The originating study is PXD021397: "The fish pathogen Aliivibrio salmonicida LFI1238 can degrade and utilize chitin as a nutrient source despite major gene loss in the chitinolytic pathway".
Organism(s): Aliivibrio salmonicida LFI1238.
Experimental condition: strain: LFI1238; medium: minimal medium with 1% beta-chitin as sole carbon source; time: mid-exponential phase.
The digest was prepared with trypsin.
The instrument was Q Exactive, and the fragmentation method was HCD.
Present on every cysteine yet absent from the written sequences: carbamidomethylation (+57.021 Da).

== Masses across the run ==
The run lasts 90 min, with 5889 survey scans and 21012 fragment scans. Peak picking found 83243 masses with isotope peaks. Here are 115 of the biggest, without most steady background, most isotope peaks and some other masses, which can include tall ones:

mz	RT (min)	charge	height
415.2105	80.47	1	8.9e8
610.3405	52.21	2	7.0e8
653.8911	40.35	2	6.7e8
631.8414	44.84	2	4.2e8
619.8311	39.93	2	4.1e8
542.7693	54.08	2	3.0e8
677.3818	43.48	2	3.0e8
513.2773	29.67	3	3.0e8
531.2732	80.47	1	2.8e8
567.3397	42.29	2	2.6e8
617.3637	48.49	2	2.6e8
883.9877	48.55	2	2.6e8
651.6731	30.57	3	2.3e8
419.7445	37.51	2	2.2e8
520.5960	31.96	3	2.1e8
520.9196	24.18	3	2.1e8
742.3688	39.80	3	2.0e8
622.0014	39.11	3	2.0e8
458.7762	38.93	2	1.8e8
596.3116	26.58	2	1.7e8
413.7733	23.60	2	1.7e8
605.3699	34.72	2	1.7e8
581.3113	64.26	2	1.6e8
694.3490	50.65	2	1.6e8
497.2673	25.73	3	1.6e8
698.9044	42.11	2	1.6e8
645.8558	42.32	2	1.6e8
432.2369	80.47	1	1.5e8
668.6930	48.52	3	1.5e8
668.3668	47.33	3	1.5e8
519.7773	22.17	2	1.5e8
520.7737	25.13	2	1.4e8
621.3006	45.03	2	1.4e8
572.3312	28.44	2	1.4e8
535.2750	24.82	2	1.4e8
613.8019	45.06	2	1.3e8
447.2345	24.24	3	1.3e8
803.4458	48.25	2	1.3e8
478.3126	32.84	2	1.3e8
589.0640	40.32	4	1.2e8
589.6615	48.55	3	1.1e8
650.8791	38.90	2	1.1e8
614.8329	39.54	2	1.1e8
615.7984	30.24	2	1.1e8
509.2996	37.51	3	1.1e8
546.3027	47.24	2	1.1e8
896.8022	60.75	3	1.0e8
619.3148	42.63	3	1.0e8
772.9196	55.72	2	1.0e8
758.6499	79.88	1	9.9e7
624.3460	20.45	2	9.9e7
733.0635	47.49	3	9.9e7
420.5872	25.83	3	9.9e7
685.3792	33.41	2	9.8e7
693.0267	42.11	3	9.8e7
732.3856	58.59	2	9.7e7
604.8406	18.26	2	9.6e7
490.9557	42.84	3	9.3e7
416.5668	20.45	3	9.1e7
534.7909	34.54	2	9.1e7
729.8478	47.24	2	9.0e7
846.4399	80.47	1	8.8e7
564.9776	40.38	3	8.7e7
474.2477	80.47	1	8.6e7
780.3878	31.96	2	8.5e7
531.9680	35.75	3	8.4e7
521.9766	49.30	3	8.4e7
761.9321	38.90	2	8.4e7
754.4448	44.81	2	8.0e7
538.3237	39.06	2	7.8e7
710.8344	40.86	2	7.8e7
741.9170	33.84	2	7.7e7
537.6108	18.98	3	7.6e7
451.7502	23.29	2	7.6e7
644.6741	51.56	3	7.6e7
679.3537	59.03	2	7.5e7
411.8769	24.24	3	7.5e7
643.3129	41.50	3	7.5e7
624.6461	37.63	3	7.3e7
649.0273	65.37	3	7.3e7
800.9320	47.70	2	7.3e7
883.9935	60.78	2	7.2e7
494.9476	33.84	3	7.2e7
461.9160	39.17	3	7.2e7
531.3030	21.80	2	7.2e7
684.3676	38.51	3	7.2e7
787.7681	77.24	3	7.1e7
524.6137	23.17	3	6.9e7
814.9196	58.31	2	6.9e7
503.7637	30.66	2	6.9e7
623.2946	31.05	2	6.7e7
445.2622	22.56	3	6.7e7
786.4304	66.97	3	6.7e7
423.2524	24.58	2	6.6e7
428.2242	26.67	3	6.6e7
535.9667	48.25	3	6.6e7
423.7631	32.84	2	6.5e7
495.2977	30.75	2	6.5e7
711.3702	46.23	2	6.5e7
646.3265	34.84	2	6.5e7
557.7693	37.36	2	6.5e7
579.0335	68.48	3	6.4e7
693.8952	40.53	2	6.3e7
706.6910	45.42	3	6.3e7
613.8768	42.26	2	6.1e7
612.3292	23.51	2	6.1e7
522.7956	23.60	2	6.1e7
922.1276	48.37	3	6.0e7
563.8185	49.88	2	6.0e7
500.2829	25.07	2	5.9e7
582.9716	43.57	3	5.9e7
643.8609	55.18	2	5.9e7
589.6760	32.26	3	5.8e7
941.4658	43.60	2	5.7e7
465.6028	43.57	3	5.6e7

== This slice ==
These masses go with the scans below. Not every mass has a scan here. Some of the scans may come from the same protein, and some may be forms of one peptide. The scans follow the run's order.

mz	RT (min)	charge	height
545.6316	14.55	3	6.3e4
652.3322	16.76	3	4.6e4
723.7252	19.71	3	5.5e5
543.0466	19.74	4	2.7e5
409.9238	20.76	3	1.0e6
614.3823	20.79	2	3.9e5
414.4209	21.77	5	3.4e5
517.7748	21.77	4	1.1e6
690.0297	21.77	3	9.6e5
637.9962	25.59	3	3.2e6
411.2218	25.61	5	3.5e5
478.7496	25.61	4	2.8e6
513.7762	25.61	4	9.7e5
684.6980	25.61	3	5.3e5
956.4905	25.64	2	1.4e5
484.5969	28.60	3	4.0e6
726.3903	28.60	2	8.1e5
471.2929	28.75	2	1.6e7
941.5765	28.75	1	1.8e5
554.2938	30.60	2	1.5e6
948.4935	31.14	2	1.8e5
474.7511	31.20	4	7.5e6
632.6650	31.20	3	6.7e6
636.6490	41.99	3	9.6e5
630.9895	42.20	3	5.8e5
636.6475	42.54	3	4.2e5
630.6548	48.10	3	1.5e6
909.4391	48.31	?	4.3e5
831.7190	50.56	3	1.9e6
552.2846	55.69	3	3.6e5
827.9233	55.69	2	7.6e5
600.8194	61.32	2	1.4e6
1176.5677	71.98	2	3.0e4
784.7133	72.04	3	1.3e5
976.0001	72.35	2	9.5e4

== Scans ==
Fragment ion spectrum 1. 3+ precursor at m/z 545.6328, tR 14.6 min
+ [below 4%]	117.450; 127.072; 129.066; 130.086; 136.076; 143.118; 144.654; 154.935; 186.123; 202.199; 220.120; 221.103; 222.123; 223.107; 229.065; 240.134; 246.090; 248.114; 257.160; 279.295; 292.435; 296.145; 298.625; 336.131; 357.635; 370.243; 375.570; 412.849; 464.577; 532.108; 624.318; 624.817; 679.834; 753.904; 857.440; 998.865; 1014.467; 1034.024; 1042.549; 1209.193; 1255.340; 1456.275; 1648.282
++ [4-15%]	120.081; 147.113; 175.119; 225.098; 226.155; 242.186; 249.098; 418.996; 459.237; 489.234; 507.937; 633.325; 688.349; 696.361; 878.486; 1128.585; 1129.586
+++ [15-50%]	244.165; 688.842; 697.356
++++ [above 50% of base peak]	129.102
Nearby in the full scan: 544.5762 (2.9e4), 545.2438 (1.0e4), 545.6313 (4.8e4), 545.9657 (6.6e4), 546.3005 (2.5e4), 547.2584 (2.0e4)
Candidate peptides:
  LKQHSYFARPYPK (secure, 99%)
Source protein: Anhydro-N-acetylmuramic acid kinase (anmK, B6ERJ5)
Peaks accounted for: 147.113 -> y1 | 244.165 -> y2 | 878.486 -> y7 | 1128.585 -> y9 | 633.325 -> y10++ | 697.356 -> y11++ | 507.937 -> y12+++ | 242.186 -> b2 | 370.243 -> b3 | 696.361 -> b11++ | 129.102 -> y1-H2O | 130.086 -> y1-NH3 | 226.155 -> y2-H2O | 624.318 -> y10-H2O++ | 624.817 -> y10-NH3++ | 688.349 -> y11-H2O++ | 688.842 -> y11-NH3++ | 120.081 -> F immonium | 136.076 -> Y immonium

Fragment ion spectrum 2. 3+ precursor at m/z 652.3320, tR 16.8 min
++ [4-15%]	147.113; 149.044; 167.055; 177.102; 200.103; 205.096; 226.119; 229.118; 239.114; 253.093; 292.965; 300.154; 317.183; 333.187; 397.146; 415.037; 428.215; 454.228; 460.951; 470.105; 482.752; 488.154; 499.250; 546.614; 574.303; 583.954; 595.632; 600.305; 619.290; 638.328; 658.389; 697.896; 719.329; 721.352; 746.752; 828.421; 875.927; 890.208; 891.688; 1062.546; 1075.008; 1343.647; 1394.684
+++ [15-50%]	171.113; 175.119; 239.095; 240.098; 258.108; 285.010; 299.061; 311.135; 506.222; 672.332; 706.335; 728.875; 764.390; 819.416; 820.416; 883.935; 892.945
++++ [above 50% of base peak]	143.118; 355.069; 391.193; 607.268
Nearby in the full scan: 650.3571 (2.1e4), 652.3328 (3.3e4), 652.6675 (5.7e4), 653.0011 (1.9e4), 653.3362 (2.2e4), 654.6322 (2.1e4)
Candidate peptides:
  AVEQALGSHDKLVTN[+0.9840]SER (secure, 99%)
Source protein: Sialic acid synthase NeuB (neuB, B6EHB9)
Peaks accounted for: 175.119 -> y1 | 391.193 -> y3 | 506.222 -> y4 | 607.268 -> y5 | 706.335 -> y6 | 819.416 -> y7 | 1062.546 -> y9 | 600.305 -> y10++ | 1343.647 -> y12 | 672.332 -> y12++ | 728.875 -> y13++ | 764.390 -> y14++ | 828.421 -> y15++ | 892.945 -> y16++ | 595.632 -> y16+++ | 171.113 -> b2 | 300.154 -> b3 | 428.215 -> b4 | 499.250 -> b5 | 883.935 -> y16-H2O++ | 143.118 -> a2 | 200.103 -> QA internal | 229.118 -> VE internal | 240.098 -> EQ-H2O internal | 253.093 -> HD internal | 258.108 -> EQ internal | 397.146 -> GSHD internal

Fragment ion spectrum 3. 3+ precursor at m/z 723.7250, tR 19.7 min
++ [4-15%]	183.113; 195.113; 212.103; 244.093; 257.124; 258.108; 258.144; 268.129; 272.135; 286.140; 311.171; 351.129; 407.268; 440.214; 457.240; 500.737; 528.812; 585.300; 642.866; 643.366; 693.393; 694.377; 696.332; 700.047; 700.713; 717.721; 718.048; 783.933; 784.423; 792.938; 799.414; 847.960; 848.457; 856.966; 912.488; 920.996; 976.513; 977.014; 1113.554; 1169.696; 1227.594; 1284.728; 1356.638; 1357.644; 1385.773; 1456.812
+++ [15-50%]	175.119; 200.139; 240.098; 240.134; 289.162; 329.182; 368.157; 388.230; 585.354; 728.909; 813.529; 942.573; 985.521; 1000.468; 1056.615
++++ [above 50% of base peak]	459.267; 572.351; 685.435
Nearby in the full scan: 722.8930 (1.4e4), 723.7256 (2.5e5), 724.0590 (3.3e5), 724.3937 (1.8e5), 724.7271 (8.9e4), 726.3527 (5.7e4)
Candidate peptides:
  AKEQQQATDLNEKLIAVNR (secure, 99%)
Source protein: Small ribosomal subunit protein uS5 (rpsE, B6EPU2)
Peaks accounted for: 175.119 -> y1 | 289.162 -> y2 | 388.230 -> y3 | 459.267 -> y4 | 572.351 -> y5 | 685.435 -> y6 | 813.529 -> y7 | 407.268 -> y7++ | 942.573 -> y8 | 1056.615 -> y9 | 528.812 -> y9++ | 1169.696 -> y10 | 585.354 -> y10++ | 1284.728 -> y11 | 642.866 -> y11++ | 1385.773 -> y12 | 693.393 -> y12++ | 1456.812 -> y13 | 728.909 -> y13++ | 792.938 -> y14++ | 856.966 -> y15++ | 920.996 -> y16++ | 985.521 -> y17++ | 700.047 -> y18+++ | 200.139 -> b2 | 329.182 -> b3 | 457.240 -> b4 | 585.300 -> b5 | 1000.468 -> b9 | 500.737 -> b9++ | 1113.554 -> b10 | 1227.594 -> b11 | 1356.638 -> b12 | 799.414 -> b14++ | 272.135 -> y2-NH3 | 783.933 -> y14-H2O++ | 784.423 -> y14-NH3++ | 847.960 -> y15-H2O++ | 848.457 -> y15-NH3++ | 912.488 -> y16-NH3++ | 976.513 -> y17-H2O++ | 977.014 -> y17-NH3++ | 183.113 -> b2-NH3 | 311.171 -> b3-H2O | 440.214 -> b4-NH3 | 696.332 -> b6-NH3 | 717.721 -> p-H2O+++ | 718.048 -> p-NH3+++ | 240.098 -> EQ-H2O internal | 240.134 -> KE-H2O internal | 244.093 -> NE internal | 257.124 -> QQ internal | 258.108 -> EQ internal | 258.144 -> KE internal | 643.366 -> y11++ isotope | 1357.644 -> b12 isotope

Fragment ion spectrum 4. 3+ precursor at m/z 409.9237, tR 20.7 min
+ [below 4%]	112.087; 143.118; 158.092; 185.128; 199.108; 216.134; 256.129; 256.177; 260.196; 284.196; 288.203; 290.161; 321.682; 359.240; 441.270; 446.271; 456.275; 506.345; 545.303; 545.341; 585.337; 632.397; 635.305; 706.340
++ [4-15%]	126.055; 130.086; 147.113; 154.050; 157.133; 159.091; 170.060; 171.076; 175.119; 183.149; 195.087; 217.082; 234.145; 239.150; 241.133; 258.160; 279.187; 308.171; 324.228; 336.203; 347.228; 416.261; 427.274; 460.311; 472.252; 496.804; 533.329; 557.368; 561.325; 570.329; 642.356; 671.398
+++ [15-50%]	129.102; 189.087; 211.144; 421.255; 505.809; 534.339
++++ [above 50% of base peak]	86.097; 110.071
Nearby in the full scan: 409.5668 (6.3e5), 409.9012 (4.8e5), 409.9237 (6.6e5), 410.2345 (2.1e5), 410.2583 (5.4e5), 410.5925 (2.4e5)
Candidate peptides:
  HGIIIHPLLSK (secure, 99%)
Source protein: Anhydro-N-acetylmuramic acid kinase (anmK, B6ERJ5)
Peaks accounted for: 147.113 -> y1 | 234.145 -> y2 | 347.228 -> y3 | 460.311 -> y4 | 557.368 -> y5 | 279.187 -> y5++ | 195.087 -> b2 | 308.171 -> b3 | 421.255 -> b4 | 534.339 -> b5 | 671.398 -> b6 | 336.203 -> b6++ | 441.270 -> b8++ | 129.102 -> y1-H2O | 130.086 -> y1-NH3 | 216.134 -> y2-H2O | 290.161 -> b3-H2O | 506.345 -> a5 | 183.149 -> PL-CO internal | 211.144 -> PL internal | 284.196 -> GII internal | 324.228 -> PLL internal | 86.097 -> L/I immonium | 110.071 -> H immonium
Probable second peptide in the scan: SEVRLPEGALR/3 at m/z 409.57, with 175.119 -> y1 | 217.082 -> b2 | 288.203 -> y2 | 359.240 -> y3 | 416.261 -> y4 | 472.252 -> b4 | 545.303 -> y5 | 585.337 -> b5 | 642.356 -> y6

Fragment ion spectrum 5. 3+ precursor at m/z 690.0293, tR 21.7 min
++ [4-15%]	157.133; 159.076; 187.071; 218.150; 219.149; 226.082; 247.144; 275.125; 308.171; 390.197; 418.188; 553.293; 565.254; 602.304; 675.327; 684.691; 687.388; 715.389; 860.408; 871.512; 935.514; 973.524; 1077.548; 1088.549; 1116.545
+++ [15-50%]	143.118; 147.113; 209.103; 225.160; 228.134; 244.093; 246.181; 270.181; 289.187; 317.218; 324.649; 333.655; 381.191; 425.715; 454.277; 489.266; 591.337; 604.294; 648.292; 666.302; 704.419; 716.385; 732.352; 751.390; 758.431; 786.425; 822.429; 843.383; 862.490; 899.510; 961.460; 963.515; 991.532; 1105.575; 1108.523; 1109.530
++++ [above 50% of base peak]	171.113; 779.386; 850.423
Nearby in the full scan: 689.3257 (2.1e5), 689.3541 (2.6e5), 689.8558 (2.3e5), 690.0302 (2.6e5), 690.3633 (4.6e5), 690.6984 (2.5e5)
Candidate peptides:
  RNM[+15.9949]FTIALNEGTLHHAVK (secure, 99%)
Source protein: Small ribosomal subunit protein uS5 (rpsE, B6EPU2)
Peaks accounted for: 147.113 -> y1 | 246.181 -> y2 | 317.218 -> y3 | 454.277 -> y4 | 591.337 -> y5 | 704.419 -> y6 | 862.490 -> y8 | 991.532 -> y9 | 1105.575 -> y10 | 553.293 -> y10++ | 418.188 -> b3 | 565.254 -> b4 | 666.302 -> b5 | 333.655 -> b5++ | 779.386 -> b6 | 390.197 -> b6++ | 850.423 -> b7 | 425.715 -> b7++ | 963.515 -> b8 | 1077.548 -> b9 | 687.388 -> y6-NH3 | 973.524 -> y9-H2O | 1088.549 -> y10-NH3 | 602.304 -> b5-CH4SO | 648.292 -> b5-H2O | 324.649 -> b5-H2O++ | 715.389 -> b6-CH4SO | 381.191 -> b6-H2O++ | 786.425 -> b7-CH4SO | 899.510 -> b8-CH4SO | 751.390 -> a6 | 822.429 -> a7 | 935.514 -> a8 | 143.118 -> AV-CO internal | 159.076 -> GT internal | 171.113 -> AV internal | 187.071 -> EG internal | 209.103 -> HA internal | 226.082 -> NE-H2O internal | 228.134 -> LN internal | 244.093 -> NE internal | 275.125 -> HH internal | 308.171 -> HAV internal

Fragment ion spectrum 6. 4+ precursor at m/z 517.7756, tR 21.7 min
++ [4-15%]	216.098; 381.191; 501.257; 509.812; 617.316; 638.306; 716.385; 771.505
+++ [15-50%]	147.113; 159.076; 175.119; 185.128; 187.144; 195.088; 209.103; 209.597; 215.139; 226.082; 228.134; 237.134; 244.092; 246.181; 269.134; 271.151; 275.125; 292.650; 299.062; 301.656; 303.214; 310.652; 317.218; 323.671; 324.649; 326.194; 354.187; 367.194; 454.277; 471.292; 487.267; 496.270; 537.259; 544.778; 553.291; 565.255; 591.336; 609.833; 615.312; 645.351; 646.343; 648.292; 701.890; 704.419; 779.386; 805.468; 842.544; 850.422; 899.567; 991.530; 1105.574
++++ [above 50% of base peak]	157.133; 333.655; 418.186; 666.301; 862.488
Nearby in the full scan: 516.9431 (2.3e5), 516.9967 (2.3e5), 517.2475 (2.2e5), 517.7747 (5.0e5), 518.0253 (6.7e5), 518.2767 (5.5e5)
Same neutral mass as scan 5, at another charge and at about the same time. Recurring here: scan 5's y3, y4, y5, y6, y8, y9, y10 and y10++.
Candidate peptides:
  RNM[+15.9949]FTIALNEGTLHHAVK (secure, 99%)
Source protein: Small ribosomal subunit protein uS5 (rpsE, B6EPU2)
Peaks accounted for: 147.113 -> y1 | 246.181 -> y2 | 317.218 -> y3 | 454.277 -> y4 | 591.336 -> y5 | 704.419 -> y6 | 805.468 -> y7 | 862.488 -> y8 | 991.530 -> y9 | 496.270 -> y9++ | 1105.574 -> y10 | 553.291 -> y10++ | 609.833 -> y11++ | 645.351 -> y12++ | 701.890 -> y13++ | 271.151 -> b2 | 418.186 -> b3 | 209.597 -> b3++ | 565.255 -> b4 | 666.301 -> b5 | 333.655 -> b5++ | 779.386 -> b6 | 850.422 -> b7 | 487.267 -> y9-H2O++ | 544.778 -> y10-NH3++ | 354.187 -> b3-CH4SO | 501.257 -> b4-CH4SO | 648.292 -> b5-H2O | 324.649 -> b5-H2O++ | 381.191 -> b6-H2O++ | 537.259 -> a4 | 638.306 -> a5 | 157.133 -> IA-CO internal | 159.076 -> GT internal | 185.128 -> IA internal | 187.144 -> TI-CO internal | 209.103 -> HA internal | 215.139 -> TI internal | 216.098 -> NE-CO internal | 226.082 -> NE-H2O internal | 228.134 -> LN internal | 244.092 -> NE internal | 275.125 -> HH internal

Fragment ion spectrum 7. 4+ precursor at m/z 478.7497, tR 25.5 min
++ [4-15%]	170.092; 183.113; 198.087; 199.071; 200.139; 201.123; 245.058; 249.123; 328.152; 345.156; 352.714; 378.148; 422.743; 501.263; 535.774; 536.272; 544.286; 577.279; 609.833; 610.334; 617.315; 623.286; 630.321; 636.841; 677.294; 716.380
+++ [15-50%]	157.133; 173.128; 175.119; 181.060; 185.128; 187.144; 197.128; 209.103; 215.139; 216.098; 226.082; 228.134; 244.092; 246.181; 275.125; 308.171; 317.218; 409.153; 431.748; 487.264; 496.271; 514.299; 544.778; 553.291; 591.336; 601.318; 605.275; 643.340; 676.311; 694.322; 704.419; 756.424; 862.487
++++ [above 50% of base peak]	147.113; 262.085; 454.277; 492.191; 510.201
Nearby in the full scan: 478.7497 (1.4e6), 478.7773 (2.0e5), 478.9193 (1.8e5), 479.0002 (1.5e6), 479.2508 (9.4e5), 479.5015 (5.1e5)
Compared with scan 5, this peptide measures about 156.10 Da lighter. The peaks in common include that scan's y1, y2, y3, y4, y5, y6, y8 and y10++. Moved by the same mass: scan 5's b3 to 262.085 (b2 here), b4 to 409.153 (b3 here), b5 to 510.201 (b4 here), b6 to 623.286 (b5 here), b7 to 694.322 (b6 here).
Candidate peptides:
  NM[+15.9949]FTIALNEGTLHHAVK (secure, 99%)
Source protein: Small ribosomal subunit protein uS5 (rpsE, B6EPU2)
Peaks accounted for: 147.113 -> y1 | 246.181 -> y2 | 317.218 -> y3 | 454.277 -> y4 | 591.336 -> y5 | 704.419 -> y6 | 352.714 -> y6++ | 862.487 -> y8 | 431.748 -> y8++ | 496.271 -> y9++ | 553.291 -> y10++ | 609.833 -> y11++ | 262.085 -> b2 | 409.153 -> b3 | 510.201 -> b4 | 623.286 -> b5 | 694.322 -> b6 | 422.743 -> y8-H2O++ | 487.264 -> y9-H2O++ | 544.286 -> y10-H2O++ | 544.778 -> y10-NH3++ | 601.318 -> y11-NH3++ | 636.841 -> y12-NH3++ | 198.087 -> b2-CH4SO | 245.058 -> b2-NH3 | 345.156 -> b3-CH4SO | 492.191 -> b4-H2O | 605.275 -> b5-H2O | 630.321 -> b6-CH4SO | 676.311 -> b6-H2O | 677.294 -> b6-NH3 | 157.133 -> IA-CO internal | 185.128 -> IA internal | 187.144 -> TI-CO internal | 197.128 -> TI-H2O internal | 200.139 -> LN-CO internal | 209.103 -> HA internal | 215.139 -> TI internal | 216.098 -> NE-CO internal | 226.082 -> NE-H2O internal | 228.134 -> LN internal | 244.092 -> NE internal | 249.123 -> FT internal | 275.125 -> HH internal | 308.171 -> HAV internal | 610.334 -> y11++ isotope

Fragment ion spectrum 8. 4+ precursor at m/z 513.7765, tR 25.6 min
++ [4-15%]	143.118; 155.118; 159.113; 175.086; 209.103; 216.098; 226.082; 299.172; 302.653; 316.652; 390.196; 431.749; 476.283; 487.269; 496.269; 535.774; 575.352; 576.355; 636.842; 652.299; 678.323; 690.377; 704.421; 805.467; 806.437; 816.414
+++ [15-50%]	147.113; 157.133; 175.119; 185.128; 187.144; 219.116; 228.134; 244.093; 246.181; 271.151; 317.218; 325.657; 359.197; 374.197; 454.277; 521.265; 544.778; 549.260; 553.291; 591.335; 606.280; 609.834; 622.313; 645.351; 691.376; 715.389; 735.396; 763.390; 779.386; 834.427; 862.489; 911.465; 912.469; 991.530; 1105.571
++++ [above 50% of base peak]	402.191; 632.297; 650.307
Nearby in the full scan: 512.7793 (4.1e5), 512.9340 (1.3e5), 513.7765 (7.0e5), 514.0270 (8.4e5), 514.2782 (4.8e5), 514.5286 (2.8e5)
Compared with scan 5, this peptide measures about 15.99 Da lighter. The peaks in common include scan 5's y3, y4, y5, y6, y8, y9, y10 and y10++. Moved by the same mass, divided by the ion's charge: scan 5's b3 to 402.191, b4 to 549.260, b5 to 650.307, b5++ to 325.657, b6 to 763.390.
Candidate peptides:
  RNMFTIALNEGTLHHAVK (secure, 99%)
Source protein: Small ribosomal subunit protein uS5 (rpsE, B6EPU2)
Peaks accounted for: 147.113 -> y1 | 246.181 -> y2 | 317.218 -> y3 | 159.113 -> y3++ | 454.277 -> y4 | 591.335 -> y5 | 704.421 -> y6 | 805.467 -> y7 | 862.489 -> y8 | 431.749 -> y8++ | 991.530 -> y9 | 496.269 -> y9++ | 1105.571 -> y10 | 553.291 -> y10++ | 609.834 -> y11++ | 645.351 -> y12++ | 271.151 -> b2 | 402.191 -> b3 | 549.260 -> b4 | 650.307 -> b5 | 325.657 -> b5++ | 763.390 -> b6 | 834.427 -> b7 | 487.269 -> y9-H2O++ | 544.778 -> y10-NH3++ | 636.842 -> y12-NH3++ | 632.297 -> b5-H2O | 316.652 -> b5-H2O++ | 816.414 -> b7-H2O | 374.197 -> a3 | 521.265 -> a4 | 622.313 -> a5 | 735.396 -> a6 | 806.437 -> a7 | 157.133 -> IA-CO internal | 185.128 -> IA internal | 209.103 -> HA internal | 216.098 -> NE-CO internal | 226.082 -> NE-H2O internal | 228.134 -> LN internal | 244.093 -> NE internal | 299.172 -> ALN internal

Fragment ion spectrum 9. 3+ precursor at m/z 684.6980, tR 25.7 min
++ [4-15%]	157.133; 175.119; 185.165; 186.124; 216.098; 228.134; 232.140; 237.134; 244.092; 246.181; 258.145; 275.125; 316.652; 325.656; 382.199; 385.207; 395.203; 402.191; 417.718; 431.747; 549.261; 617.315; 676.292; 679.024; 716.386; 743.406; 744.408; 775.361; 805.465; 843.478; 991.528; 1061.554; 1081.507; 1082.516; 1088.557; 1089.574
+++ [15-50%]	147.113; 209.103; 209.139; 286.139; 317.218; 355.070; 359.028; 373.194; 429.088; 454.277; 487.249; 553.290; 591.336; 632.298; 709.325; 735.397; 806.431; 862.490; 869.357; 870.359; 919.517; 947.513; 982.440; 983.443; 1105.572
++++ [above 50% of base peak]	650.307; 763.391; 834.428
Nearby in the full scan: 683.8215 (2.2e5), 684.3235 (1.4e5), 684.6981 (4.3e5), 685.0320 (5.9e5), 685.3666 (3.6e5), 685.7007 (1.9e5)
The same neutral mass as scan 8, in a different charge state and at about the same time. The peaks in common include that scan's y4, y5, y7, y8, y8++, y9, y10 and y10++.
Candidate peptides:
  RNMFTIALNEGTLHHAVK (secure, 99%)
Source protein: Small ribosomal subunit protein uS5 (rpsE, B6EPU2)
Peaks accounted for: 147.113 -> y1 | 246.181 -> y2 | 317.218 -> y3 | 454.277 -> y4 | 591.336 -> y5 | 805.465 -> y7 | 862.490 -> y8 | 431.747 -> y8++ | 991.528 -> y9 | 1105.572 -> y10 | 553.290 -> y10++ | 402.191 -> b3 | 549.261 -> b4 | 650.307 -> b5 | 325.656 -> b5++ | 763.391 -> b6 | 382.199 -> b6++ | 834.428 -> b7 | 417.718 -> b7++ | 947.513 -> b8 | 1061.554 -> b9 | 1088.557 -> y10-NH3 | 743.406 -> y14-H2O++ | 632.298 -> b5-H2O | 316.652 -> b5-H2O++ | 373.194 -> b6-H2O++ | 735.397 -> a6 | 806.431 -> a7 | 919.517 -> a8 | 679.024 -> p-NH3+++ | 209.103 -> HA internal | 216.098 -> NE-CO internal | 228.134 -> LN internal | 244.092 -> NE internal | 275.125 -> HH internal
Probable second peptide in the scan: GDIVLCGQEYGR/2 at m/z 683.83, with 175.119 -> y1 | 232.140 -> y2 | 286.139 -> b3 | 385.207 -> b4 | 395.203 -> y3 | 709.325 -> y6 | 869.357 -> y7 | 982.440 -> y8 | 1081.507 -> y9

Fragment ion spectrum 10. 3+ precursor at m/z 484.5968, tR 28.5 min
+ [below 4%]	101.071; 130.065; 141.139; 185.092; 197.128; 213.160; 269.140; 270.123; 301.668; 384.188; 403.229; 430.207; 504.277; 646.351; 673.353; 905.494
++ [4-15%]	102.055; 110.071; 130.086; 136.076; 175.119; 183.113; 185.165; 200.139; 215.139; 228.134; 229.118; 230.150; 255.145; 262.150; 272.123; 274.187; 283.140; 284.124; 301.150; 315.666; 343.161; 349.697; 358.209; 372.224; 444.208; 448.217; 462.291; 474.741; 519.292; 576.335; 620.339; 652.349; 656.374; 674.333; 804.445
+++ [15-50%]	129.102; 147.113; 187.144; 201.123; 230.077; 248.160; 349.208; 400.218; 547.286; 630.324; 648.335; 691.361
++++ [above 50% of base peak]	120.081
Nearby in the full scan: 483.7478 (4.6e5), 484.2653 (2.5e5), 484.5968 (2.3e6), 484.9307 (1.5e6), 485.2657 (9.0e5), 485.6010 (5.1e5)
Candidate peptides:
  KGDVFTLDNITTK (secure, 99%)
Source protein: Sialic acid synthase NeuB (neuB, B6EHB9)
Peaks accounted for: 147.113 -> y1 | 248.160 -> y2 | 349.208 -> y3 | 462.291 -> y4 | 576.335 -> y5 | 691.361 -> y6 | 804.445 -> y7 | 905.494 -> y8 | 301.150 -> b3 | 400.218 -> b4 | 547.286 -> b5 | 648.335 -> b6 | 129.102 -> y1-H2O | 130.086 -> y1-NH3 | 230.150 -> y2-H2O | 673.353 -> y6-H2O | 674.333 -> y6-NH3 | 283.140 -> b3-H2O | 284.124 -> b3-NH3 | 630.324 -> b6-H2O | 315.666 -> b6-H2O++ | 372.224 -> a4 | 519.292 -> a5 | 620.339 -> a6 | 187.144 -> TL-CO internal | 197.128 -> TL-H2O internal | 200.139 -> NI-CO internal | 201.123 -> LD-CO internal | 215.139 -> TL internal | 228.134 -> NI internal | 229.118 -> LD internal | 230.077 -> DN internal | 272.123 -> GDV internal | 343.161 -> LDN internal | 444.208 -> TLDN internal | 120.081 -> F immonium

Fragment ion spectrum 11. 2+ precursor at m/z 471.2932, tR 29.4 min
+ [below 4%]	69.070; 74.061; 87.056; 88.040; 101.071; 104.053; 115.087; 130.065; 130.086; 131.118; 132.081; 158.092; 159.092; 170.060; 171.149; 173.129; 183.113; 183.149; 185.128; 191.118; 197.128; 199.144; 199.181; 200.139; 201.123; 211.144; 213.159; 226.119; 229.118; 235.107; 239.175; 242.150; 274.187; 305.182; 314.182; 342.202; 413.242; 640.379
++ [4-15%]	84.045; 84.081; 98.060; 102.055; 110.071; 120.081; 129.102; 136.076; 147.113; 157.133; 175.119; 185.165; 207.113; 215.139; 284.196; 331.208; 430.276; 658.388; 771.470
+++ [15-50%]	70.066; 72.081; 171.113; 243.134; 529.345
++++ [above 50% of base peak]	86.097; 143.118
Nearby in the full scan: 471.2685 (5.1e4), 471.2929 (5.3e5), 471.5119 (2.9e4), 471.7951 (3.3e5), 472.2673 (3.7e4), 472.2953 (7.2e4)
Candidate peptides:
  AVLEVVGVR (secure, 99%)
Source protein: Small ribosomal subunit protein uS5 (rpsE, B6EPU2)
Peaks accounted for: 175.119 -> y1 | 274.187 -> y2 | 331.208 -> y3 | 430.276 -> y4 | 529.345 -> y5 | 658.388 -> y6 | 771.470 -> y7 | 171.113 -> b2 | 284.196 -> b3 | 413.242 -> b4 | 158.092 -> y1-NH3 | 314.182 -> y3-NH3 | 640.379 -> y6-H2O | 143.118 -> a2 | 171.149 -> VV-CO internal | 185.165 -> VL-CO internal | 199.144 -> VV internal | 201.123 -> EV-CO internal | 213.159 -> VL internal | 215.139 -> LE-CO internal | 229.118 -> EV internal | 243.134 -> LE internal | 342.202 -> VLE internal | 72.081 -> V immonium | 84.045 -> E-H2O immonium | 86.097 -> L/I immonium | 102.055 -> E immonium

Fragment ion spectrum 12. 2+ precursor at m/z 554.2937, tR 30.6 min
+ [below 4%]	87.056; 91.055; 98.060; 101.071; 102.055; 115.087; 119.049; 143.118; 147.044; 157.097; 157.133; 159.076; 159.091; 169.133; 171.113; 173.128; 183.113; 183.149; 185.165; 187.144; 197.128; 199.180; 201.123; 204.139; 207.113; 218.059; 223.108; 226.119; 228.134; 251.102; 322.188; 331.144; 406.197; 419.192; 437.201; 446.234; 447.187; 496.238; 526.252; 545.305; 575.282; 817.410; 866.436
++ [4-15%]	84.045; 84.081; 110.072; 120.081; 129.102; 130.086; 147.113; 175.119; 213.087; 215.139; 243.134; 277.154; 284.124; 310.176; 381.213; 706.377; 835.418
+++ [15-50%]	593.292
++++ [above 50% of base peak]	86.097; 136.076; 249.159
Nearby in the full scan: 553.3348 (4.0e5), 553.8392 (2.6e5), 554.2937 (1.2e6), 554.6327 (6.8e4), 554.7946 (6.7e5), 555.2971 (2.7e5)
Candidate peptides:
  TGINTIADFR (probable, 85%)
Source protein: Anhydro-N-acetylmuramic acid kinase (anmK, B6ERJ5)
Peaks accounted for: 175.119 -> y1 | 322.188 -> y2 | 159.076 -> b2 | 86.097 -> L/I immonium | 87.056 -> N immonium | 120.081 -> F immonium

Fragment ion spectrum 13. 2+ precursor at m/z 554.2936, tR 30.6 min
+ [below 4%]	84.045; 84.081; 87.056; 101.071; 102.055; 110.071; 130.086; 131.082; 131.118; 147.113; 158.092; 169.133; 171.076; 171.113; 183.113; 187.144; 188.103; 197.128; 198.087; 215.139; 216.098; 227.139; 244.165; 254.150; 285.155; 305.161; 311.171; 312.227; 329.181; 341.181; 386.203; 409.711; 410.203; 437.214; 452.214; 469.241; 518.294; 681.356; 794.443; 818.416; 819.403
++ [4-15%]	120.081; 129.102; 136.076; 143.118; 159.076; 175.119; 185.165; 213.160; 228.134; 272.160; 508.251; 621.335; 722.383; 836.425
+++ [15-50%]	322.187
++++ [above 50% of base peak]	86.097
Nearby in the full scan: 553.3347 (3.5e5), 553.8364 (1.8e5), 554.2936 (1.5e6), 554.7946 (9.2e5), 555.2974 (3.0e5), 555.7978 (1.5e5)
Same precursor as scan 12 and at about the same time. The peaks in common include scan 12's b2, y1 and y2.
Candidate peptides:
  TGINTIADFR (secure, 99%)
Source protein: Anhydro-N-acetylmuramic acid kinase (anmK, B6ERJ5)
Peaks accounted for: 175.119 -> y1 | 322.187 -> y2 | 437.214 -> y3 | 508.251 -> y4 | 621.335 -> y5 | 311.171 -> y5++ | 722.383 -> y6 | 836.425 -> y7 | 159.076 -> b2 | 272.160 -> b3 | 386.203 -> b4 | 158.092 -> y1-NH3 | 305.161 -> y2-NH3 | 818.416 -> y7-H2O | 819.403 -> y7-NH3 | 409.711 -> y7-H2O++ | 410.203 -> y7-NH3++ | 254.150 -> b3-H2O | 469.241 -> b5-H2O | 131.082 -> a2 | 244.165 -> a3 | 143.118 -> GI-CO internal | 171.113 -> GI internal | 187.144 -> TI-CO internal | 188.103 -> NT-CO internal | 197.128 -> TI-H2O internal | 198.087 -> NT-H2O internal | 215.139 -> TI internal | 216.098 -> NT internal | 228.134 -> IN internal | 285.155 -> GIN internal | 329.181 -> INT internal | 86.097 -> L/I immonium | 87.056 -> N immonium | 120.081 -> F immonium
Probable second peptide in the scan: VLVIYGGGSIK/2 at m/z 553.34, with 147.113 -> y1 | 213.160 -> b2 | 312.227 -> b3 | 518.294 -> y6 | 681.356 -> y7 | 794.443 -> y8

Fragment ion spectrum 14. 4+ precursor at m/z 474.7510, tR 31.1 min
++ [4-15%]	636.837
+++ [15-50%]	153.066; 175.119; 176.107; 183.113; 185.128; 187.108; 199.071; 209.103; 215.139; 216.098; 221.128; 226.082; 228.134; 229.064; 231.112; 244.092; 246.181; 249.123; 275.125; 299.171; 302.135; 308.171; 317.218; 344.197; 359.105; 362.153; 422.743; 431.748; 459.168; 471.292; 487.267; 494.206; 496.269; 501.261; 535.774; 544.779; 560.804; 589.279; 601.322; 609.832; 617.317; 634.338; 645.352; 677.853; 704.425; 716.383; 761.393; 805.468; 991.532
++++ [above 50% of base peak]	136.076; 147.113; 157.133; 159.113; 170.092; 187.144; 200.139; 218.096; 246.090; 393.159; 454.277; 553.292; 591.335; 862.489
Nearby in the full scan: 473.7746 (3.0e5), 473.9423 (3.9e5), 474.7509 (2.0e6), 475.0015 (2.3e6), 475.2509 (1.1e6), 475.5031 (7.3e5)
Against scan 7, this peptide measures about 15.99 Da lighter. Recurring here: that scan's y4, y5, y6, y8, y8++, y9++, y10++ and y11++. Moved by the same mass: that scan's b2 to 246.090, b3 to 393.159, b4 to 494.206.
Candidate peptides:
  NMFTIALNEGTLHHAVK (secure, 99%)
Source protein: Small ribosomal subunit protein uS5 (rpsE, B6EPU2)
Peaks accounted for: 147.113 -> y1 | 246.181 -> y2 | 317.218 -> y3 | 159.113 -> y3++ | 454.277 -> y4 | 591.335 -> y5 | 704.425 -> y6 | 805.468 -> y7 | 862.489 -> y8 | 431.748 -> y8++ | 991.532 -> y9 | 496.269 -> y9++ | 553.292 -> y10++ | 609.832 -> y11++ | 645.352 -> y12++ | 246.090 -> b2 | 393.159 -> b3 | 494.206 -> b4 | 344.197 -> y6-NH3++ | 422.743 -> y8-H2O++ | 487.267 -> y9-H2O++ | 544.779 -> y10-NH3++ | 601.322 -> y11-NH3++ | 636.837 -> y12-NH3++ | 229.064 -> b2-NH3 | 589.279 -> b5-H2O | 218.096 -> a2 | 157.133 -> IA-CO internal | 185.128 -> IA internal | 187.144 -> TI-CO internal | 200.139 -> LN-CO internal | 209.103 -> HA internal | 215.139 -> TI internal | 216.098 -> NE-CO internal | 221.128 -> FT-CO internal | 226.082 -> NE-H2O internal | 228.134 -> LN internal | 231.112 -> FT-H2O internal | 244.092 -> NE internal | 249.123 -> FT internal | 275.125 -> HH internal | 299.171 -> ALN internal | 308.171 -> HAV internal

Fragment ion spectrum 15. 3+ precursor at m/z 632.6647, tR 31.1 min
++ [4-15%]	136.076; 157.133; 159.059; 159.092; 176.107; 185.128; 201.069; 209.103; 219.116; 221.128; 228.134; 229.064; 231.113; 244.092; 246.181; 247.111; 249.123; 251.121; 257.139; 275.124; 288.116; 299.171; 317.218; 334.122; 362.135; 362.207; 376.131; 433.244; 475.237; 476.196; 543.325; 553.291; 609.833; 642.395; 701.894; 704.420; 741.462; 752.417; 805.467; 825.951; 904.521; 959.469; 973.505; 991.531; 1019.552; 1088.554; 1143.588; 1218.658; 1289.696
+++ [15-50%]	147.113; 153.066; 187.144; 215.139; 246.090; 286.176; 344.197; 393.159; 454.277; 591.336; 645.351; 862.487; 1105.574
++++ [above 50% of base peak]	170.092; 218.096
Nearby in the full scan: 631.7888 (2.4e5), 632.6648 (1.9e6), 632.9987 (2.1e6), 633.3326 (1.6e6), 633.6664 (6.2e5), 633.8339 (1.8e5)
The same neutral mass as scan 14, at another charge and at about the same time. The peaks in common include that scan's y5, y6, y7, y8, y9, y10++, y11++ and y12++.
Candidate peptides:
  NMFTIALNEGTLHHAVK (secure, 99%)
Source protein: Small ribosomal subunit protein uS5 (rpsE, B6EPU2)
Peaks accounted for: 147.113 -> y1 | 246.181 -> y2 | 317.218 -> y3 | 454.277 -> y4 | 591.336 -> y5 | 704.420 -> y6 | 805.467 -> y7 | 862.487 -> y8 | 991.531 -> y9 | 1105.574 -> y10 | 553.291 -> y10++ | 1218.658 -> y11 | 609.833 -> y11++ | 1289.696 -> y12 | 645.351 -> y12++ | 701.894 -> y13++ | 752.417 -> y14++ | 825.951 -> y15++ | 246.090 -> b2 | 393.159 -> b3 | 344.197 -> y6-NH3++ | 1088.554 -> y10-NH3 | 229.064 -> b2-NH3 | 376.131 -> b3-NH3 | 476.196 -> b4-H2O | 218.096 -> a2 | 157.133 -> IA-CO internal | 185.128 -> IA internal | 187.144 -> TI-CO internal | 209.103 -> HA internal | 215.139 -> TI internal | 221.128 -> FT-CO internal | 228.134 -> LN internal | 231.113 -> FT-H2O internal | 244.092 -> NE internal | 249.123 -> FT internal | 275.124 -> HH internal | 286.176 -> TIA internal | 288.116 -> EGT internal | 299.171 -> ALN internal | 362.207 -> FTI internal | 433.244 -> FTIA internal
Probable second peptide in the scan: M[+15.9949]VDYVVPTGIR/2 at m/z 633.33, with 247.111 -> b2 | 362.135 -> b3 | 543.325 -> y5 | 642.395 -> y6 | 741.462 -> y7 | 904.521 -> y8 | 1019.552 -> y9

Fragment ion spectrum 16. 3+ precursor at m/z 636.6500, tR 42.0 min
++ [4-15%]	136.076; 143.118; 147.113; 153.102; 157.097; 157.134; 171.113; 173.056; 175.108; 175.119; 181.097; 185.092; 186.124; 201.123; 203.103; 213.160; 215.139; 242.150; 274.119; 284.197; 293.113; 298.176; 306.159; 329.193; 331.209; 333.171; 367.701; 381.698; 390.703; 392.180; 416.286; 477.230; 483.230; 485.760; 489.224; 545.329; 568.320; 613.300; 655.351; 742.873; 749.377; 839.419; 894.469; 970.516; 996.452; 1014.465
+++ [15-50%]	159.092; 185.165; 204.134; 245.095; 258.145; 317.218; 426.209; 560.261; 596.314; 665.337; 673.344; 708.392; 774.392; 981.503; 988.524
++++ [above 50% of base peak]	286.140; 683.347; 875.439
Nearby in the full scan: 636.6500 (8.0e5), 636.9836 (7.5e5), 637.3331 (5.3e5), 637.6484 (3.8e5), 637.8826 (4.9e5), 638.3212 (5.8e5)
Candidate peptides:
  RPGN[+0.9840]GISPM[+15.9949]SWYEVLGK (probable, 90%)
Source protein: Sialic acid synthase NeuB (neuB, B6EHB9)
Peaks accounted for: 147.113 -> y1 | 204.134 -> y2 | 317.218 -> y3 | 416.286 -> y4 | 545.329 -> y5 | 708.392 -> y6 | 894.469 -> y7 | 981.503 -> y8 | 613.300 -> y10++ | 426.209 -> b4 | 483.230 -> b5 | 596.314 -> b6 | 683.347 -> b7 | 390.703 -> b8++ | 1014.465 -> b10 | 186.124 -> y2-H2O | 665.337 -> b7-H2O | 333.171 -> b7-H2O++ | 381.698 -> b8-H2O++ | 996.452 -> b10-H2O | 568.320 -> a6 | 655.351 -> a7 | 258.145 -> GIS internal | 286.140 -> N[+0.9840]GI internal | 298.176 -> ISP internal | 392.180 -> YEV internal | 136.076 -> Y immonium | 159.092 -> W immonium

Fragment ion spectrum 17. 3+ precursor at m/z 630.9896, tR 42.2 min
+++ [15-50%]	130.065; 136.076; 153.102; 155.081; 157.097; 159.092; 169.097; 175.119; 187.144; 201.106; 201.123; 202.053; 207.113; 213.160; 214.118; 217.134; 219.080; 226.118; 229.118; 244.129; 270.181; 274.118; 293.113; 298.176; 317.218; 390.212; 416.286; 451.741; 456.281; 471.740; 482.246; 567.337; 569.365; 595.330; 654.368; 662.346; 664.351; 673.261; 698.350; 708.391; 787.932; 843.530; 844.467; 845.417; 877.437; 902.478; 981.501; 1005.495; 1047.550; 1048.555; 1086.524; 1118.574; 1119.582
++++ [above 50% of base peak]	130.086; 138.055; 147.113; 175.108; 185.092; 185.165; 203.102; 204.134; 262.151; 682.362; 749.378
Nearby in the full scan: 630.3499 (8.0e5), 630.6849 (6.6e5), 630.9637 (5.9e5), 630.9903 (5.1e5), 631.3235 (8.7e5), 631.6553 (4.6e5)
Relative to scan 16, the neutral mass is about 16.98 Da lighter. The peaks in common include scan 16's y1, y2, y3, y4, y6 and y8.
Candidate peptides:
  RPGNGISPMSWYEVLGK (secure, 99%)
Source protein: Sialic acid synthase NeuB (neuB, B6EHB9)
Peaks accounted for: 147.113 -> y1 | 204.134 -> y2 | 317.218 -> y3 | 416.286 -> y4 | 708.391 -> y6 | 981.501 -> y8 | 482.246 -> b5 | 595.330 -> b6 | 682.362 -> b7 | 390.212 -> b8++ | 130.086 -> y1-NH3 | 877.437 -> y7-NH3 | 664.351 -> b7-H2O | 567.337 -> a6 | 654.368 -> a7 | 270.181 -> VLG internal | 298.176 -> ISP internal | 136.076 -> Y immonium | 159.092 -> W immonium
Probable second peptide in the scan: TTLVDKLLQQSGTLESR/3 at m/z 630.35, with 175.119 -> y1 | 203.102 -> b2 | 262.151 -> y2 | 662.346 -> y6 | 749.378 -> y7 | 1005.495 -> y9 | 1118.574 -> y10

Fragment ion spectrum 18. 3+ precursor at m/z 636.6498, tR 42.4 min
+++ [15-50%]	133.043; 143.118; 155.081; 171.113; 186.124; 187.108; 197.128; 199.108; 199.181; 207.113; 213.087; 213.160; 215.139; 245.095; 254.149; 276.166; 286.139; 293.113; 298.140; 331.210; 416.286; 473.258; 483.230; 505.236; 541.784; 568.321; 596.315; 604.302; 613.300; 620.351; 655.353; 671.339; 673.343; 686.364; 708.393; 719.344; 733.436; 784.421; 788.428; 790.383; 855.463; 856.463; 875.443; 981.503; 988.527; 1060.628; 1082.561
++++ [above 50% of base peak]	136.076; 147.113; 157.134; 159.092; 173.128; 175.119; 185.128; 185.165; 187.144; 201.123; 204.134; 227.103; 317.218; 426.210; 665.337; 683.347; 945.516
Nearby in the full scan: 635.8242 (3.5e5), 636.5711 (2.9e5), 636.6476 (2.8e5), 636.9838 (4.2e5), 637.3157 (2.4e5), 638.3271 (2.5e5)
The same precursor as scan 16 and at about the same time. The peaks in common include that scan's b7, y1, y2, y3, y4, y6, y8 and y10++.
Candidate peptides:
  RPGN[+0.9840]GISPM[+15.9949]SWYEVLGK (probable, 95%)
Source protein: Sialic acid synthase NeuB (neuB, B6EHB9)
Peaks accounted for: 147.113 -> y1 | 204.134 -> y2 | 317.218 -> y3 | 416.286 -> y4 | 708.393 -> y6 | 981.503 -> y8 | 613.300 -> y10++ | 426.210 -> b4 | 483.230 -> b5 | 596.315 -> b6 | 683.347 -> b7 | 186.124 -> y2-H2O | 187.108 -> y2-NH3 | 790.383 -> y14-H2O++ | 665.337 -> b7-H2O | 568.321 -> a6 | 655.353 -> a7 | 286.139 -> N[+0.9840]GI internal | 136.076 -> Y immonium | 159.092 -> W immonium

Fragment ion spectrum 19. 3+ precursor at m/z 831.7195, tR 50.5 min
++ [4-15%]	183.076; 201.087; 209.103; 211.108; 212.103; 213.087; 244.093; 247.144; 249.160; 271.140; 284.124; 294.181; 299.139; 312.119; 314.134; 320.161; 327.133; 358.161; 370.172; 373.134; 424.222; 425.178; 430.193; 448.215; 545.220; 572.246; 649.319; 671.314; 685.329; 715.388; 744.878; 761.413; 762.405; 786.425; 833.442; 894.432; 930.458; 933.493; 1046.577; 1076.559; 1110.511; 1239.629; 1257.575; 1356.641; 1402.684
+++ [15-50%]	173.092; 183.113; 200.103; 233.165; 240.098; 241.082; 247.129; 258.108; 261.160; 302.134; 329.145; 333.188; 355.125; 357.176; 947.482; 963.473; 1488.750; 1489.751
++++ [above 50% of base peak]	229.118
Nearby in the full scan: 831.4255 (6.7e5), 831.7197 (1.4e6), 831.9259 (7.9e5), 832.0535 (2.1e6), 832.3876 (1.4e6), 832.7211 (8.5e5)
Candidate peptides:
  TAEQDFSEDQLIAHSEFVAQEV (uncertain, 60%)
Source protein: Sialic acid synthase NeuB (neuB, B6EHB9), if the peptide is right
Peaks accounted for: 247.129 -> y2 | 173.092 -> b2 | 302.134 -> b3 | 430.193 -> b4 | 545.220 -> b5 | 229.118 -> y2-H2O | 357.176 -> y3-H2O | 358.161 -> y3-NH3 | 284.124 -> b3-H2O | 329.145 -> AEQ internal | 355.125 -> EQD-H2O internal | 373.134 -> EQD internal | 425.178 -> AHSE internal

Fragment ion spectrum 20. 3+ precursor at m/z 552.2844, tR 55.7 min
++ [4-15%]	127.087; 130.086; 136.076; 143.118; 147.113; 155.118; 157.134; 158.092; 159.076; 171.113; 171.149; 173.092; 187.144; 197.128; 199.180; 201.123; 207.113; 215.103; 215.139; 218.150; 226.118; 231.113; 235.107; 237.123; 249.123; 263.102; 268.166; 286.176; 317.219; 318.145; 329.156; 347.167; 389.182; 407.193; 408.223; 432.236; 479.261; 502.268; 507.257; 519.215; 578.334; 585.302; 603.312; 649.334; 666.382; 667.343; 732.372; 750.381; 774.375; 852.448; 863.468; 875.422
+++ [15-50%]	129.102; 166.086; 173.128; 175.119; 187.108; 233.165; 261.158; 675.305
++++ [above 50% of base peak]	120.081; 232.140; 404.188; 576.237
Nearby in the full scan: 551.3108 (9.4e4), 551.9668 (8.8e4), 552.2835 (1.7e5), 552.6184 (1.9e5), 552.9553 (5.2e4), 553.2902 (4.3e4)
Candidate peptides:
  IFSFTALTVVGDGN[+0.9840]GR (secure, 99%)
Source protein: Small ribosomal subunit protein uS5 (rpsE, B6EPU2)
Peaks accounted for: 175.119 -> y1 | 232.140 -> y2 | 347.167 -> y3 | 404.188 -> y4 | 519.215 -> y5 | 576.237 -> y6 | 675.305 -> y7 | 774.375 -> y8 | 875.422 -> y9 | 261.158 -> b2 | 667.343 -> b6 | 158.092 -> y1-NH3 | 329.156 -> y3-H2O | 649.334 -> b6-H2O | 863.468 -> b8-H2O | 233.165 -> a2 | 173.092 -> TA internal | 173.128 -> TV-CO internal | 187.144 -> LT-CO internal | 197.128 -> LT-H2O internal | 201.123 -> TV internal | 207.113 -> FS-CO internal | 215.139 -> LT internal | 231.113 -> FT-H2O internal | 235.107 -> FS internal | 249.123 -> FT internal | 268.166 -> TAL-H2O internal | 286.176 -> TAL internal | 407.193 -> SFTA internal | 120.081 -> F immonium

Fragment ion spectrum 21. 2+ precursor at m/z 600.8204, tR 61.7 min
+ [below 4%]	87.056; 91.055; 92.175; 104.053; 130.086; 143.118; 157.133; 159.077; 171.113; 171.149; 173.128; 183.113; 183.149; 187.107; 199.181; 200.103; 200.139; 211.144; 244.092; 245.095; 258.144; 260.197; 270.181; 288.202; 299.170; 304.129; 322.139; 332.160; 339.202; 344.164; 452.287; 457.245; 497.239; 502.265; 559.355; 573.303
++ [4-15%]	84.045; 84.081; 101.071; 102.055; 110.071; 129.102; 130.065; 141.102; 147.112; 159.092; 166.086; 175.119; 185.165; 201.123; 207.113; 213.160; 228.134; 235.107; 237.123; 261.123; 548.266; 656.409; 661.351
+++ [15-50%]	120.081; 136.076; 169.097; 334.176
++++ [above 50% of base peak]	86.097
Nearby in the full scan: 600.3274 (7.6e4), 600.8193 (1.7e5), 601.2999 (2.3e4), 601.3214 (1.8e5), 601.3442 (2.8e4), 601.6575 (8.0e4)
Candidate peptides:
  YASLGVIYPAF (secure, 99%)
Source protein: Anhydro-N-acetylmuramic acid kinase (anmK, B6ERJ5)
Peaks accounted for: 166.086 -> y1 | 237.123 -> y2 | 334.176 -> y3 | 497.239 -> y4 | 235.107 -> b2 | 322.139 -> b3 | 304.129 -> b3-H2O | 573.303 -> b6-H2O | 207.113 -> a2 | 141.102 -> PA-CO internal | 143.118 -> LG-CO internal | 159.077 -> AS internal | 169.097 -> PA internal | 171.113 -> LG internal | 173.128 -> SL-CO internal | 183.113 -> SL-H2O internal | 185.165 -> VI-CO internal | 201.123 -> SL internal | 213.160 -> VI internal | 258.144 -> SLG internal | 261.123 -> YP internal | 270.181 -> LGV internal | 332.160 -> YPA internal | 86.097 -> L/I immonium | 120.081 -> F immonium | 136.076 -> Y immonium

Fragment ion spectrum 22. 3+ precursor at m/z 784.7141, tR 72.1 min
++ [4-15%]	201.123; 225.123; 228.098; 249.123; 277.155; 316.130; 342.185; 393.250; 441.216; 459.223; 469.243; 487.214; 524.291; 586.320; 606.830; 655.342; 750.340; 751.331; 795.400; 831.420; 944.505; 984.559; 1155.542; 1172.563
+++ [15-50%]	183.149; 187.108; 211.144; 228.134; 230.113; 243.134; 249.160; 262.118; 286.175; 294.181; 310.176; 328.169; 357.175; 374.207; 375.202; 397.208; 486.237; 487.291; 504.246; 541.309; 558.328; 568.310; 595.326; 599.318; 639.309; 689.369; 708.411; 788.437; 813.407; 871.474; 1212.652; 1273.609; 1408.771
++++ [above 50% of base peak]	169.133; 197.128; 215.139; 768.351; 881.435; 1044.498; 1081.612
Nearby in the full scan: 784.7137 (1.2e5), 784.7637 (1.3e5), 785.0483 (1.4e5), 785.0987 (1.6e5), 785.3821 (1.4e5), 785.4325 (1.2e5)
Candidate peptides:
  ELFNLEWFTQYIENQSYK (secure, 99%)
Source protein: Anhydro-N-acetylmuramic acid kinase (anmK, B6ERJ5)
Peaks accounted for: 310.176 -> y2 | 397.208 -> y3 | 639.309 -> y5 | 768.351 -> y6 | 881.435 -> y7 | 1044.498 -> y8 | 1172.563 -> y9 | 1273.609 -> y10 | 243.134 -> b2 | 504.246 -> b4 | 750.340 -> y6-H2O | 751.331 -> y6-NH3 | 225.123 -> b2-H2O | 486.237 -> b4-H2O | 487.214 -> b4-NH3 | 599.318 -> b5-H2O | 215.139 -> a2 | 357.175 -> NLE internal | 375.202 -> LFN internal
Probable second peptide in the scan: SVVTQASSAIPVMPLYIAMVFK/3 at m/z 784.76, with 187.108 -> b2 | 286.175 -> b3 | 294.181 -> y2 | 393.250 -> y3 | 524.291 -> y4 | 586.320 -> b6 | 595.326 -> y5 | 708.411 -> y6 | 831.420 -> b9 | 871.474 -> y7 | 944.505 -> b10 | 984.559 -> y8 | 1081.612 -> y9 | 1212.652 -> y10 | 1408.771 -> y12

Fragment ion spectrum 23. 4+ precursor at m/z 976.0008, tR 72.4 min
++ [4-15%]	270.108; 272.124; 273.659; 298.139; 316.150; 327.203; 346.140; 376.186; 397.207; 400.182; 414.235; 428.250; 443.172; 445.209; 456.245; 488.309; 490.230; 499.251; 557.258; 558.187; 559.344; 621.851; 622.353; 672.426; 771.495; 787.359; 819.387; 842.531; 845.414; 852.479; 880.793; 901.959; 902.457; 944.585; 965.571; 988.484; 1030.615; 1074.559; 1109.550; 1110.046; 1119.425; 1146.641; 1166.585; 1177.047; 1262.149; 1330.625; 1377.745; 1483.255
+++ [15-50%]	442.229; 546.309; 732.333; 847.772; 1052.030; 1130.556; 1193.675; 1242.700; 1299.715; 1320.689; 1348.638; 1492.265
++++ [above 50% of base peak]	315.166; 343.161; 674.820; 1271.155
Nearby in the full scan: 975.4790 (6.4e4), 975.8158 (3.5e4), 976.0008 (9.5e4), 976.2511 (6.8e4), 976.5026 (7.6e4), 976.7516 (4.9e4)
Candidate peptides: no reliable match

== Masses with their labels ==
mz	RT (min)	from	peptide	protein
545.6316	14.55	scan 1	LKQHSYFARPYPK	anmK
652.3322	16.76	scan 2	AVEQALGSHDKLVTN[+0.9840]SER	neuB
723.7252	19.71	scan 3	AKEQQQATDLNEKLIAVNR	rpsE
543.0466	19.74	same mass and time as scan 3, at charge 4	AKEQQQATDLNEKLIAVNR	rpsE
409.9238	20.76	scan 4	HGIIIHPLLSK	anmK
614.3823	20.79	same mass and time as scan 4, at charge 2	HGIIIHPLLSK	anmK
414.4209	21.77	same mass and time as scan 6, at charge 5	RNM[+15.9949]FTIALNEGTLHHAVK	rpsE
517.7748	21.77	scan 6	RNM[+15.9949]FTIALNEGTLHHAVK	rpsE
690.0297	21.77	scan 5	RNM[+15.9949]FTIALNEGTLHHAVK	rpsE
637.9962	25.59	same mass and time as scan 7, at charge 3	NM[+15.9949]FTIALNEGTLHHAVK	rpsE
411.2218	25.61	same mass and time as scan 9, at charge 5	RNMFTIALNEGTLHHAVK	rpsE
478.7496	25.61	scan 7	NM[+15.9949]FTIALNEGTLHHAVK	rpsE
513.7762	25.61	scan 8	RNMFTIALNEGTLHHAVK	rpsE
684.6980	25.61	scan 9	RNMFTIALNEGTLHHAVK	rpsE
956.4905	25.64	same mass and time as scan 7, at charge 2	NM[+15.9949]FTIALNEGTLHHAVK	rpsE
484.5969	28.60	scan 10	KGDVFTLDNITTK	neuB
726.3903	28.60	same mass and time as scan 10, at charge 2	KGDVFTLDNITTK	neuB
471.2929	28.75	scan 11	AVLEVVGVR	rpsE
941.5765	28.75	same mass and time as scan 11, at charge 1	AVLEVVGVR	rpsE
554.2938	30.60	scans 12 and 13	TGINTIADFR	anmK
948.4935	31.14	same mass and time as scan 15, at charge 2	NMFTIALNEGTLHHAVK	rpsE
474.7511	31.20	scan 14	NMFTIALNEGTLHHAVK	rpsE
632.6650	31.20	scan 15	NMFTIALNEGTLHHAVK	rpsE
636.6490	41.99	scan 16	RPGN[+0.9840]GISPM[+15.9949]SWYEVLGK	neuB
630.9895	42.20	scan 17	RPGNGISPMSWYEVLGK	neuB
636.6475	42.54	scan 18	RPGN[+0.9840]GISPM[+15.9949]SWYEVLGK	neuB
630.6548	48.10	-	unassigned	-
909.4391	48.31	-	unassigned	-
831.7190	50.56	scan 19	TAEQDFSEDQLIAHSEFVAQEV (uncertain)	neuB, if the peptide is right
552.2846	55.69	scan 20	IFSFTALTVVGDGN[+0.9840]GR	rpsE
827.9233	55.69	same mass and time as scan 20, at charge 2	IFSFTALTVVGDGN[+0.9840]GR	rpsE
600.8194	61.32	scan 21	YASLGVIYPAF	anmK
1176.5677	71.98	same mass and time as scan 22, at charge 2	ELFNLEWFTQYIENQSYK	anmK
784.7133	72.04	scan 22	ELFNLEWFTQYIENQSYK	anmK
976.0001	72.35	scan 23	unassigned	-

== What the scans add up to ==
- Scans 1, 4, 12, 13, 21 and 22: 5 peptides of Anhydro-N-acetylmuramic acid kinase (anmK, B6ERJ5). These scans cover residues 123-132, 214-237, 242-259 and 357-367 of its 367 residues.
- Scans 2, 10, 16, 17 and 18: 3 peptides of Sialic acid synthase NeuB (neuB, B6EHB9). These scans cover residues 260-277 and 295-324 of its 346 residues. Scan 19 may belong here too.
- Scans 3, 5, 6, 7, 8, 9, 11, 14, 15 and 20: 5 peptides of Small ribosomal subunit protein uS5 (rpsE, B6EPU2). These scans cover residues 2-20, 30-45, 69-86 and 113-121 of its 166 residues.